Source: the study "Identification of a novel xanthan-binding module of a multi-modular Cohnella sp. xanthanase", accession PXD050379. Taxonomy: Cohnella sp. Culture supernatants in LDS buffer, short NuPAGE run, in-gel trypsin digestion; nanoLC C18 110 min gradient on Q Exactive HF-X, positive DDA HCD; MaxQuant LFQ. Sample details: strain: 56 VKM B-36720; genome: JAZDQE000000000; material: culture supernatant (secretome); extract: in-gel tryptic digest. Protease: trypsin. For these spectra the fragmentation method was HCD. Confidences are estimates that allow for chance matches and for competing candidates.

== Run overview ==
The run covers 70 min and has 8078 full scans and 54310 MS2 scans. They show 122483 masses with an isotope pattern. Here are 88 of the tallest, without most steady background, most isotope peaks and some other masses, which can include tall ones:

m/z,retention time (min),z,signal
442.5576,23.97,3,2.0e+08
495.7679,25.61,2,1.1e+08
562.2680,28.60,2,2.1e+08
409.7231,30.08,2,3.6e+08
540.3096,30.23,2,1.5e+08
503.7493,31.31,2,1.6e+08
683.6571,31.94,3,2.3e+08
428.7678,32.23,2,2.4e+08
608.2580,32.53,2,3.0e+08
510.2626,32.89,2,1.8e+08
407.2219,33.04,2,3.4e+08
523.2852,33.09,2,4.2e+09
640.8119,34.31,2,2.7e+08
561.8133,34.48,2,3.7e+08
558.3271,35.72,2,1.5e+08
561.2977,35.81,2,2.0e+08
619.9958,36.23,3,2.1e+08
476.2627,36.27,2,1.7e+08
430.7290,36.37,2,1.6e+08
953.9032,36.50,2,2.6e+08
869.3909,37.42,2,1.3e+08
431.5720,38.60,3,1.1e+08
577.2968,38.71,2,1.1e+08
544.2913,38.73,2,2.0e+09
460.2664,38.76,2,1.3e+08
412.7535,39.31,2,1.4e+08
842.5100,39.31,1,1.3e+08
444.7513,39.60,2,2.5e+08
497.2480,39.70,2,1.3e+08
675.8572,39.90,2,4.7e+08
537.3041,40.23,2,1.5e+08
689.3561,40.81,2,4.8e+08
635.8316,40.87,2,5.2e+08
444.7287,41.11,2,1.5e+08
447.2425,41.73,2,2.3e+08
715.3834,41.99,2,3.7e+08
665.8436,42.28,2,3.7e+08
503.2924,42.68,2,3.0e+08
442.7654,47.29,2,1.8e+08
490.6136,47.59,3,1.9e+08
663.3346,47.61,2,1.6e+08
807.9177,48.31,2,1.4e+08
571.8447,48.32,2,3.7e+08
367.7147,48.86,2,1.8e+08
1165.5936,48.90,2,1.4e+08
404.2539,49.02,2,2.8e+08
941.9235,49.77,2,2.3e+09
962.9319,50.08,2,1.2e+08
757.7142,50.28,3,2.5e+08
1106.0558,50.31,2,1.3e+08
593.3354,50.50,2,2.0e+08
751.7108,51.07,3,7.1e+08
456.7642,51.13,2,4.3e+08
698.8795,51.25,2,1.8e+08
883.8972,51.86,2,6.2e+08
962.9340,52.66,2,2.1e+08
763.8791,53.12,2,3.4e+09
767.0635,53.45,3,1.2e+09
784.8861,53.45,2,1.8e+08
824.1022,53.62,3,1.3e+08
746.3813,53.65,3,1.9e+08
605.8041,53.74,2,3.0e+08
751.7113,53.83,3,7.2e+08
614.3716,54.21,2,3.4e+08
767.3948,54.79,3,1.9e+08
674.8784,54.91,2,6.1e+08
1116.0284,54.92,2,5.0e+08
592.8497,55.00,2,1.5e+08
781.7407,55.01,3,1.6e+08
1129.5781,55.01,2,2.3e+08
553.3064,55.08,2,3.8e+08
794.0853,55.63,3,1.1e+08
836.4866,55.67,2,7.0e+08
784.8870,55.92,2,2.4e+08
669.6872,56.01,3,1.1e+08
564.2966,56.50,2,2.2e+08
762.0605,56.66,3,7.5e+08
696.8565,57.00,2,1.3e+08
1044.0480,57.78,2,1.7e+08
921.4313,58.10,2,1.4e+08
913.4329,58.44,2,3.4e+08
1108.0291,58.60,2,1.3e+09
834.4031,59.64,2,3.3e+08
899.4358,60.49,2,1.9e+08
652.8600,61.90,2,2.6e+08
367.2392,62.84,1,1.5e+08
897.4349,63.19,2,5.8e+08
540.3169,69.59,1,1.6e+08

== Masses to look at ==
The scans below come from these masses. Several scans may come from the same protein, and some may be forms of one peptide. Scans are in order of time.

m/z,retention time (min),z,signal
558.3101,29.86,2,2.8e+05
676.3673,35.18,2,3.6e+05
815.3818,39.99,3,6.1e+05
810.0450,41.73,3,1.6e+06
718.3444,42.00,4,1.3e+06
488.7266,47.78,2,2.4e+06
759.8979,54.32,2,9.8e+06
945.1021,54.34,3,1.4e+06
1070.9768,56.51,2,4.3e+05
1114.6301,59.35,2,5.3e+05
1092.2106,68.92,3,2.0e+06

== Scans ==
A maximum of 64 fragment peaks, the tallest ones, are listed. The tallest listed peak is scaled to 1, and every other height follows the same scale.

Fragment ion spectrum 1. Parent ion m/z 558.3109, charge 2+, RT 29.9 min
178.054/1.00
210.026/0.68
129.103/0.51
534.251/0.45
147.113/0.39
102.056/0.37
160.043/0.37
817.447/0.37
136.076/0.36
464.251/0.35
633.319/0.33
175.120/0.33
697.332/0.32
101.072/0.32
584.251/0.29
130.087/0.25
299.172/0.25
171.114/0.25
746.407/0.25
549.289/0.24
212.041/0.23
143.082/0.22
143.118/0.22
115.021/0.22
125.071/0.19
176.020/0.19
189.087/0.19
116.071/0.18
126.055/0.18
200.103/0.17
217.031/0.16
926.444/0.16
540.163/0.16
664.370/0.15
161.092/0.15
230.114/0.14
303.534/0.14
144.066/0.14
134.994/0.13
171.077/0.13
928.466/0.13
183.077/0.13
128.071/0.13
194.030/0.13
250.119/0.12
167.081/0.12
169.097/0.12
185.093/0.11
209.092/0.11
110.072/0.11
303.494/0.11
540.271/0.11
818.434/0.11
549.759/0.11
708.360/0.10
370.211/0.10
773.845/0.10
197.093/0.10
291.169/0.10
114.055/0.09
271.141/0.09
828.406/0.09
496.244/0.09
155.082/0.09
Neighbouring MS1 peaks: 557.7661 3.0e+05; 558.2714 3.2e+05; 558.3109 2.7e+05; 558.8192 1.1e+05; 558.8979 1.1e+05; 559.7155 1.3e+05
Fragment ions:
- 101.07: imm. Q
- 129.10: y1-H2O
- 130.09: y1-NH3
- 143.12: a2
- 147.11: y1
- 171.11: b2
- 271.14: internal AQA
- 291.17: y3
- 299.17: b3
- 370.21: b4
- 464.25: y9-H2O++
- 534.25: y5
- 633.32: y6
- 746.41: y7
- 817.45: y8
- 928.47: y9-NH3
Proposed peptide: VAQALVDQSGK (99%)

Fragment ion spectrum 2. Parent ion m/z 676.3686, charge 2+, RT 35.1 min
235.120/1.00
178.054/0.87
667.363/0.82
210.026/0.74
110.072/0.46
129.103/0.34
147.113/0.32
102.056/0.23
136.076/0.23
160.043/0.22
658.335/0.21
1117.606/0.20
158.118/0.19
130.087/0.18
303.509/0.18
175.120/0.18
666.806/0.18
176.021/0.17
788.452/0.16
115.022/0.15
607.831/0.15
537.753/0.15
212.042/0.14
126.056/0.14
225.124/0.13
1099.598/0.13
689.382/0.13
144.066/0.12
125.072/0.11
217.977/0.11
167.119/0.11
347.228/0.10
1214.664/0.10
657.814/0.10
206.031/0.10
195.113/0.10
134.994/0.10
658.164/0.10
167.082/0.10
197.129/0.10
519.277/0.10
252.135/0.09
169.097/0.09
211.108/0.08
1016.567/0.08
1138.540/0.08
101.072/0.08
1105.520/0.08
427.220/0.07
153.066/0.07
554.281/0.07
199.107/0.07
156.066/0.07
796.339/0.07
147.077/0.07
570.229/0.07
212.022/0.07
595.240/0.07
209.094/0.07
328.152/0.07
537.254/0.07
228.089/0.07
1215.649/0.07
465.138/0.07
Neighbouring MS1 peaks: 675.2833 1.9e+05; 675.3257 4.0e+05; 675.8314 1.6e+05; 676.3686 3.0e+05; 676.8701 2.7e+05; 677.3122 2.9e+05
Fragment ions:
- 102.06: imm. E
- 110.07: imm. H
- 129.10: y1-H2O
- 130.09: y1-NH3
- 147.11: y1
- 235.12: b2
- 328.15: internal PTE
- 347.23: y3
- 427.22: internal PTEV
- 519.28: y5
- 607.83: y12++
- 667.36: precursor-H2O++
- 689.38: y7
- 788.45: y8
- 1016.57: y10
- 1099.60: y11-H2O
- 1117.61: y11
- 1214.66: y12
Proposed peptide: HPTEVVAVGDTVK (99%)

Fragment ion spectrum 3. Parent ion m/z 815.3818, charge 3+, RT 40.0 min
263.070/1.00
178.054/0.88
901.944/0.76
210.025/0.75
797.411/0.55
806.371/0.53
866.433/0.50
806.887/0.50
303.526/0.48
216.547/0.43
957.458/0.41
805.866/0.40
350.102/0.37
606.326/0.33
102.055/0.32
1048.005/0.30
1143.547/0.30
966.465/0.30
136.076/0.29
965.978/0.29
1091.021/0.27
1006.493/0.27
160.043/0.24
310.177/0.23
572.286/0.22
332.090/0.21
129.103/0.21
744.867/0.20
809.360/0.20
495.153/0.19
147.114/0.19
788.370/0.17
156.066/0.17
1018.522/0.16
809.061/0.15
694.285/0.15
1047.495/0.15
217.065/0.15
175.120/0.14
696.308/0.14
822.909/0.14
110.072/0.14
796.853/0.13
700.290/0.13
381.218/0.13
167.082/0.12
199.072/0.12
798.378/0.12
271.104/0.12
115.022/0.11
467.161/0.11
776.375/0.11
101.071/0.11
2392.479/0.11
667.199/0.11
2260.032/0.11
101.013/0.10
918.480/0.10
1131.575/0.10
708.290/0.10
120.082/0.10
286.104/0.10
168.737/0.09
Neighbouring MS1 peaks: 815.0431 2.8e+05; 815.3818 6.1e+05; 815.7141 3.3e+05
Fragment ions:
- 101.07: imm. Q
- 110.07: imm. H
- 129.10: y1-H2O
- 136.08: imm. Y
- 147.11: y1
- 199.07: b2-CH4SO
- 263.07: b2
- 286.10: b3-CH4SO
- 310.18: y2
- 332.09: b3-H2O
- 350.10: b3
- 381.22: y3
- 495.15: b4-H2O
- 606.33: y5
- 809.36: precursor-NH3+++
- 901.94: y17++
- 957.46: y18-NH3++
- 965.98: y18++
- 1047.50: y19++
- 1048.01: y19++ 13C
- 1091.02: y20++
Proposed peptide: M(+15.99)DSYQGSGVMTLHTGQQPQAYK with an M+1 precursor (90%)

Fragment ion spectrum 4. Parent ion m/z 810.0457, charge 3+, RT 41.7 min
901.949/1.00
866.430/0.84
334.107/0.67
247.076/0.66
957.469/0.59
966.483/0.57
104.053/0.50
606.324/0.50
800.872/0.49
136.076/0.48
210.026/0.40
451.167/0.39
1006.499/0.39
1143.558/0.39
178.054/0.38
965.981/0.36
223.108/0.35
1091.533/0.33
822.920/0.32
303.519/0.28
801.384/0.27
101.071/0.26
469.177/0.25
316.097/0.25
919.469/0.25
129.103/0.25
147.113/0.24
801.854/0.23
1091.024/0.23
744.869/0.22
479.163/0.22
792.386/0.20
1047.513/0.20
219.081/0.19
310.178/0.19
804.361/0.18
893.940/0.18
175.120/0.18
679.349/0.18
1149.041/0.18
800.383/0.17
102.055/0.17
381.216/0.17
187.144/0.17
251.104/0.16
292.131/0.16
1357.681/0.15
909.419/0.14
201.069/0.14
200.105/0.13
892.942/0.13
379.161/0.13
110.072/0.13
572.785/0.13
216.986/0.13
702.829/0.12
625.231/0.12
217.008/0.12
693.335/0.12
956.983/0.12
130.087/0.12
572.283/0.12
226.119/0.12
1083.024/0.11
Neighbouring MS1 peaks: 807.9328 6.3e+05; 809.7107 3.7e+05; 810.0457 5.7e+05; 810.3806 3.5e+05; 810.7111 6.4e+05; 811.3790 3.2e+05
Fragment ions:
- 101.07: imm. Q
- 104.05: imm. M
- 110.07: imm. H
- 129.10: y1-H2O
- 130.09: y1-NH3
- 136.08: imm. Y
- 147.11: y1
- 200.11: internal QA
- 219.08: a2
- 223.11: internal SY-CO
- 226.12: internal QP
- 247.08: b2
- 251.10: internal SY
- 292.13: internal YQ
- 310.18: y2
- 316.10: b3-H2O
- 334.11: b3
- 379.16: internal SYQ
- 381.22: y3
- 479.16: b4-H2O
- 606.32: y5
- 625.23: b5
- 892.94: y17-H2O++
- 901.95: y17++
- 919.47: y8
- 956.98: y18-H2O++
- 957.47: y18-NH3++
- 965.98: y18++
- 966.48: y18++ 13C
- 1047.51: y19++
- 1091.02: y20++
- 1091.53: y20++ 13C
Proposed peptide: MDSYQGSGVMTLHTGQQPQAYK with an M+1 precursor (90%)

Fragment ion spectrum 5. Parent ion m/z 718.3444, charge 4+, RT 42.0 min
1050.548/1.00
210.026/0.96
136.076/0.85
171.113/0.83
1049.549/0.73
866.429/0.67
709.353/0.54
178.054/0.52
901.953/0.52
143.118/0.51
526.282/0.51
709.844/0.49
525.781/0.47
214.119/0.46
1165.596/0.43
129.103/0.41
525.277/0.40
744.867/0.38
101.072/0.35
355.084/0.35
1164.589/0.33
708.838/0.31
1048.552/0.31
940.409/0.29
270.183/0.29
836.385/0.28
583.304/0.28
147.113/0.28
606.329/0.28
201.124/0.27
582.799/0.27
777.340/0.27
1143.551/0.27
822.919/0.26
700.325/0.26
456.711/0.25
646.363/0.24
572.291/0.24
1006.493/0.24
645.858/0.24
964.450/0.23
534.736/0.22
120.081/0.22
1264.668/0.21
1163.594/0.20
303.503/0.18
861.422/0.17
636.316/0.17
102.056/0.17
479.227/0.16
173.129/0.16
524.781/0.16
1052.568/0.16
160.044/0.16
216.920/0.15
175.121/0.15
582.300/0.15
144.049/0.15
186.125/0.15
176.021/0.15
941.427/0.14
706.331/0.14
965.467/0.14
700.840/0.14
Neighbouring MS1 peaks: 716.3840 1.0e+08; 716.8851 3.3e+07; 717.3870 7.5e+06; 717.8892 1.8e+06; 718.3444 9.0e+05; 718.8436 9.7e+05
Fragment ions:
- 101.07: imm. Q
- 129.10: y1-H2O
- 136.08: imm. Y
- 147.11: y1
- 173.13: a2
- 201.12: b2
- 534.74: b9++
- 606.33: y5
- 777.34: b7
- 901.95: y17++
- 940.41: b8
Proposed peptide: LSDKMDSYQGSGVMTLHTGQQPQAYK (60%)

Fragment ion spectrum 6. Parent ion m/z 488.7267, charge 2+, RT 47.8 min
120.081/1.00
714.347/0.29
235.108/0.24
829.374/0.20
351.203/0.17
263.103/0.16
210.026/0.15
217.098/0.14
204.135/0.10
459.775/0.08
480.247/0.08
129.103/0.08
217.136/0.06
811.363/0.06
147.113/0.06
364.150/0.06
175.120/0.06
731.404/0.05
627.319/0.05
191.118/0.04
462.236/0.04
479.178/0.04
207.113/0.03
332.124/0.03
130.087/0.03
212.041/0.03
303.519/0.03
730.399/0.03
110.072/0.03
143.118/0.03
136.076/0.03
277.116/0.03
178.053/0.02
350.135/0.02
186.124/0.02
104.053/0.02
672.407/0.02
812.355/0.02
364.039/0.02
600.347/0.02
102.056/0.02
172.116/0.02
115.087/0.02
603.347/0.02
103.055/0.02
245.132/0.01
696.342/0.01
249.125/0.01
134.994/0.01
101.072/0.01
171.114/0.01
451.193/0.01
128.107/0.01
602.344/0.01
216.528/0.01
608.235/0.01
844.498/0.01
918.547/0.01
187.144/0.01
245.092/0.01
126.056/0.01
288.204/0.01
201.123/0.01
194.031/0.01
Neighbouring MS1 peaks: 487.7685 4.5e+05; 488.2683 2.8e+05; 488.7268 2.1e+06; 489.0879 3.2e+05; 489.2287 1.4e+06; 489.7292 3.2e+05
Fragment ions:
- 102.06: imm. E
- 120.08: imm. F
- 129.10: y1-H2O
- 130.09: y1-NH3
- 147.11: y1
- 186.12: y2-H2O
- 204.14: y2
- 235.11: a2
- 245.09: b2-H2O
- 249.13: internal FE-CO
- 263.10: b2
- 277.12: internal FE
- 332.12: b3-H2O
- 350.14: b3
- 351.20: y3
- 364.15: internal SFE
- 462.24: y4-H2O
- 479.18: internal DSFE
- 480.25: y4
- 608.24: b5-H2O
- 627.32: y5
- 696.34: y6-H2O
- 714.35: y6
- 811.36: y7-H2O
- 812.36: y7-NH3
- 829.37: y7
Proposed peptide: FDSFEFGK (99%)

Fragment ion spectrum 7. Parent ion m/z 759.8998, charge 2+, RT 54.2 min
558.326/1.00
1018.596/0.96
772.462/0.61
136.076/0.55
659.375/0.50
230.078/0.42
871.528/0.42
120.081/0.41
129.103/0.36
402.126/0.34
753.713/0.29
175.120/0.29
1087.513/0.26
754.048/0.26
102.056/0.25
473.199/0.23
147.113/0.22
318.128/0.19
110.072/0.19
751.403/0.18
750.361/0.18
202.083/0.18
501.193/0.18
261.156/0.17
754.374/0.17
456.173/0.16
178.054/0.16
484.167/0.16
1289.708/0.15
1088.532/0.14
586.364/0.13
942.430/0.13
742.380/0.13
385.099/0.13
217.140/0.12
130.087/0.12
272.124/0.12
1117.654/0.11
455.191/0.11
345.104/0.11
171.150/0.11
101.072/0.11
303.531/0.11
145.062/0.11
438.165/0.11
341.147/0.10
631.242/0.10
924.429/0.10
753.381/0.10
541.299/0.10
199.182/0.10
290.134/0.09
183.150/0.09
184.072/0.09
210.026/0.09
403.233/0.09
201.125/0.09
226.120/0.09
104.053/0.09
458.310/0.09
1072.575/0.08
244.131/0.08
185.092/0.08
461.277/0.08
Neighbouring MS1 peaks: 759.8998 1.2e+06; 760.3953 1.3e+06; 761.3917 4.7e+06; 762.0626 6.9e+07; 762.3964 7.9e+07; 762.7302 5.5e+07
Fragment ions:
- 120.08: imm. F
- 129.10: y1-H2O
- 130.09: y1-NH3
- 147.11: y1
- 185.09: internal PS
- 201.13: internal SL
- 202.08: a2
- 230.08: b2
- 244.13: y2-NH3
- 261.16: y2
- 272.12: internal DGV
- 345.10: b3
- 385.10: b4-NH3
- 402.13: b4
- 403.23: internal GVFV
- 461.28: y4
- 473.20: a5
- 484.17: b5-NH3
- 501.19: b5
- 541.30: y5-NH3
- 558.33: y5
- 631.24: b6-NH3
- 659.38: y6
- 772.46: y7
- 871.53: y8
- 1018.60: y9
- 1117.65: y10
- 1289.71: y12
Proposed peptide: NDDGVFVLTPSLNK (99%)

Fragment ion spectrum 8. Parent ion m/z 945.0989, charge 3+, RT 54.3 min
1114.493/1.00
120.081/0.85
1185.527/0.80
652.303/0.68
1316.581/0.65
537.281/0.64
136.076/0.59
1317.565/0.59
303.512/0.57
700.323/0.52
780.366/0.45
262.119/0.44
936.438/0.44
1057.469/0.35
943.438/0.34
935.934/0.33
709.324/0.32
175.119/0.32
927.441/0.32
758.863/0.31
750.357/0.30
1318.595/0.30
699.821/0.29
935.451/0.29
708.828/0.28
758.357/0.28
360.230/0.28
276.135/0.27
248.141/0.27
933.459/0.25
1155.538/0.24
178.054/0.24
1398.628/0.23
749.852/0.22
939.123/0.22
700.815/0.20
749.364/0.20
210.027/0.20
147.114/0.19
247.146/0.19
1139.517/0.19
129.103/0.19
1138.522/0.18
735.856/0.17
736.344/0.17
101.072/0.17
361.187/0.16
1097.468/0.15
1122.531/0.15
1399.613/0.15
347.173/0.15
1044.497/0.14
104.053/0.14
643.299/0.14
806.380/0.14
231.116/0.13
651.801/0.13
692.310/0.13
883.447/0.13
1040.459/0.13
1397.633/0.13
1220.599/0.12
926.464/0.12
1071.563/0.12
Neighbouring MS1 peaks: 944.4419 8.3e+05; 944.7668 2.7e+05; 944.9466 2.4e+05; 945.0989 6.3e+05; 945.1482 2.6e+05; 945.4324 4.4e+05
Fragment ions: no ion series assigned
Proposed peptide: no confident match

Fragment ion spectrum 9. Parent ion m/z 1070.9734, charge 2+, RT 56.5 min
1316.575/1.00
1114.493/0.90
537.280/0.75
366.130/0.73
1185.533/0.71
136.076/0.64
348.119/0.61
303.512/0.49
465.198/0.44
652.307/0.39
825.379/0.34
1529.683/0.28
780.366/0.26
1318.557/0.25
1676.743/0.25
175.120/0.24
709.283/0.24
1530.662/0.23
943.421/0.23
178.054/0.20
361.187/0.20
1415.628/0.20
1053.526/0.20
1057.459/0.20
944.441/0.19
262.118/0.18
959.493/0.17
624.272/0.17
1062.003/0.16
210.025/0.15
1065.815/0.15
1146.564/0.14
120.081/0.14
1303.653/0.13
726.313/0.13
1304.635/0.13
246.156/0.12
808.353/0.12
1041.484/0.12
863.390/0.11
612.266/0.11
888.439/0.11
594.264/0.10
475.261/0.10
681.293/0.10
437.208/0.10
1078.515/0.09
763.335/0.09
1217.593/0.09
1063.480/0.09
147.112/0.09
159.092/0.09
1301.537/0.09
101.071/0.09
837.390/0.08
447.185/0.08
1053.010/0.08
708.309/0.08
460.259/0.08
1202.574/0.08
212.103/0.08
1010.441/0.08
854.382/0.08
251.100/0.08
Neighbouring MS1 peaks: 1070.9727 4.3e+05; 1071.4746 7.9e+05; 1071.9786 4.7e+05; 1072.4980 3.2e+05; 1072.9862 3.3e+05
Fragment ions:
- 101.07: imm. Q
- 120.08: imm. F
- 136.08: imm. Y
- 175.12: y1
- 246.16: y2
- 262.12: internal FN
- 348.12: b3-H2O
- 361.19: internal VFN
- 366.13: b3
- 447.19: b4-H2O
- 460.26: internal VFNV
- 465.20: b4
- 537.28: y5
- 594.26: b5-H2O
- 612.27: b5
- 652.31: y6
- 709.28: b6-NH3
- 726.31: b6
- 763.34: y7-NH3
- 780.37: y7
- 808.35: b7-NH3
- 825.38: b7
- 943.42: y8
- 1010.44: b9-NH3
- 1057.46: y9
- 1114.49: y10
- 1185.53: y11
- 1316.58: y12
- 1415.63: y13
- 1529.68: y14
- 1676.74: y15
Proposed peptide: DSYVFNVMAGNYQN(+0.98)GSFAR (99%)

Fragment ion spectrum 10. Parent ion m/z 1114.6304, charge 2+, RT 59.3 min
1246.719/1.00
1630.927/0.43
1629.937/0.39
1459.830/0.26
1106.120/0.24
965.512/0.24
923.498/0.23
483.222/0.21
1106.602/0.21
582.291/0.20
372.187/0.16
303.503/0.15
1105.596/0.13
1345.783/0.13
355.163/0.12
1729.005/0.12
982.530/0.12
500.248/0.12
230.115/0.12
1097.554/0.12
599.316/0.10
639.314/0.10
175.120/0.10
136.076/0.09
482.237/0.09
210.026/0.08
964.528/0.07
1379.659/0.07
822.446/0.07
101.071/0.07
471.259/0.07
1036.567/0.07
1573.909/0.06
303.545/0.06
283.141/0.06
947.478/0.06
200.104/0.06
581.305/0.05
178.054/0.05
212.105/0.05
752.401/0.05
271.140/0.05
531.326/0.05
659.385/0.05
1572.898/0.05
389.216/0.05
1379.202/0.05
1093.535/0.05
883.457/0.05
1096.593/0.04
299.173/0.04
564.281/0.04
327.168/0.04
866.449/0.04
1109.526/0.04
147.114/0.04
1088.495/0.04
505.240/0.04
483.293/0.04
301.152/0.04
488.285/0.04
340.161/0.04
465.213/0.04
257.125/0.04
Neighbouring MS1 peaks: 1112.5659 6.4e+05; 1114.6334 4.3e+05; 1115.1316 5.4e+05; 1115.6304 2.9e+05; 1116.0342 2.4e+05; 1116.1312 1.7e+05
Fragment ions:
- 101.07: a1
- 136.08: imm. Y
- 175.12: y1
- 200.10: internal AQ
- 212.11: b2-H2O
- 230.12: b2
- 271.14: internal AAQ
- 283.14: b3-H2O
- 299.17: internal AQV
- 301.15: b3
- 355.16: b4-NH3
- 372.19: b4
- 482.24: b5-H2O
- 483.22: b5-NH3
- 500.25: b5
- 531.33: y5
- 581.31: b6-H2O
- 582.29: b6-NH3
- 599.32: b6
- 639.31: b7-NH3
- 659.39: y6
- 752.40: b8-NH3
- 822.45: y7
- 866.45: b9-NH3
- 883.46: b9
- 923.50: y8
- 964.53: b10-H2O
- 965.51: b10-NH3
- 982.53: b10
- 1106.12: precursor-NH3++
- 1246.72: y11
- 1345.78: y12
- 1459.83: y13
- 1572.90: y14
- 1573.91: y14 13C
- 1629.94: y15
- 1630.93: y15 13C
- 1729.01: y16
Proposed peptide: QTAAQVGLNVPLITYQGSLVR (99%)

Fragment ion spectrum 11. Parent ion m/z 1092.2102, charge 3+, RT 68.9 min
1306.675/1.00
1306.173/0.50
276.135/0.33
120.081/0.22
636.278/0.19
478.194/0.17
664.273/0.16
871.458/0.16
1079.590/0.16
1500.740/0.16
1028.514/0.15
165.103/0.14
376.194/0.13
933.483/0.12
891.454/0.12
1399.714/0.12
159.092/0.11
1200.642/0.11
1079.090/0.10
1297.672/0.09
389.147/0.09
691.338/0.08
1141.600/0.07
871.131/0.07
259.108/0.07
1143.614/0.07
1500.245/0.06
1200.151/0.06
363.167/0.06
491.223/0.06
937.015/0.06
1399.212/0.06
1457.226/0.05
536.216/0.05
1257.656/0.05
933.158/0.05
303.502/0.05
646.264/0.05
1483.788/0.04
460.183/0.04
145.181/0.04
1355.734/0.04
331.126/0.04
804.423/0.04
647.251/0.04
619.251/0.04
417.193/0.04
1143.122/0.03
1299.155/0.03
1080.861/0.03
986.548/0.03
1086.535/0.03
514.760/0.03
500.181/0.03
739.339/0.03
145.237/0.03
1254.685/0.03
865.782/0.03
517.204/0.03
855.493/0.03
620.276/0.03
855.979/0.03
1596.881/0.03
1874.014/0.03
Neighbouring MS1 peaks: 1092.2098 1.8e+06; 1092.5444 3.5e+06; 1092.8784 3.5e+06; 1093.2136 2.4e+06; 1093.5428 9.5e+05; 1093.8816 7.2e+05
Fragment ions:
- 120.08: imm. F
- 159.09: imm. W
- 259.11: b2-NH3
- 276.14: b2
- 331.13: internal QSD
- 363.17: b3
- 376.19: y3
- 389.15: internal SDW
- 460.18: b4-H2O
- 478.19: b4
- 491.22: y4
- 514.76: y9++
- 517.20: internal QSDW
- 636.28: a5
- 646.26: b5-H2O
- 647.25: b5-NH3
- 664.27: b5
- 691.34: y6
- 804.42: y7
- 891.45: y8
- 937.02: y16++
- 986.55: y17++
- 1028.51: y9
- 1079.09: y19++
- 1079.59: y19++ 13C
- 1086.54: precursor-NH3+++
- 1141.60: y10
- 1143.12: y20++
- 1143.61: y20++ 13C
- 1200.15: y21++
- 1254.69: y11
- 1257.66: y22++
- 1297.67: y23-NH3++
- 1306.17: y23++
- 1306.68: y23++ 13C
- 1355.73: y12
- 1399.21: y24++
- 1399.71: y24++ 13C
- 1483.79: y13
- 1500.25: y26++
- 1500.74: y26++ 13C
- 1596.88: y14
Proposed peptide: FQSDWPDNQGQVYLLQTLLHSITVDNSR (99%)

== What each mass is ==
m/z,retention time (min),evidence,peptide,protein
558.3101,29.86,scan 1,VAQALVDQSGK,Outer membrane lipoprotein carrier protein LolA (A0ABT6TL09)
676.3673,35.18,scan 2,HPTEVVAVGDTVK,Tex family protein (A0ABT6TNA5)
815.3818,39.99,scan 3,M(+15.99)DSYQGSGVMTLHTGQQPQAYK with an M+1 precursor,Outer membrane lipoprotein carrier protein LolA (A0ABT6TL09)
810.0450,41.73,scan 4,MDSYQGSGVMTLHTGQQPQAYK with an M+1 precursor,Outer membrane lipoprotein carrier protein LolA (A0ABT6TL09)
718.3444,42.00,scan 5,LSDKMDSYQGSGVMTLHTGQQPQAYK (uncertain),"Outer membrane lipoprotein carrier protein LolA (A0ABT6TL09), if the peptide is right"
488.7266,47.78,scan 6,FDSFEFGK,Outer membrane lipoprotein carrier protein LolA (A0ABT6TL09)
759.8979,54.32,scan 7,NDDGVFVLTPSLNK,Outer membrane lipoprotein carrier protein LolA (A0ABT6TL09)
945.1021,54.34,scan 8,unlabelled,-
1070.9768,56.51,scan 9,DSYVFNVMAGNYQN(+0.98)GSFAR,Outer membrane lipoprotein carrier protein LolA (A0ABT6TL09)
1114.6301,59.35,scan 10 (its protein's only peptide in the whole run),QTAAQVGLNVPLITYQGSLVR,Cof-type HAD-IIB family hydrolase (A0ABT6TMR2) (rests on one peptide)
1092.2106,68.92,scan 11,FQSDWPDNQGQVYLLQTLLHSITVDNSR,Outer membrane lipoprotein carrier protein LolA (A0ABT6TL09)

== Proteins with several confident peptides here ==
- Scans 1, 3, 4, 6, 7, 9 and 11: 6 peptides of Outer membrane lipoprotein carrier protein LolA (KB449_20675, A0ABT6TL09, Cohnella hashimotonis). These scans cover residues 42-63, 92-105, 109-136, 143-161, 191-198 and 372-382 of its 382 residues. Scan 5 may belong here too.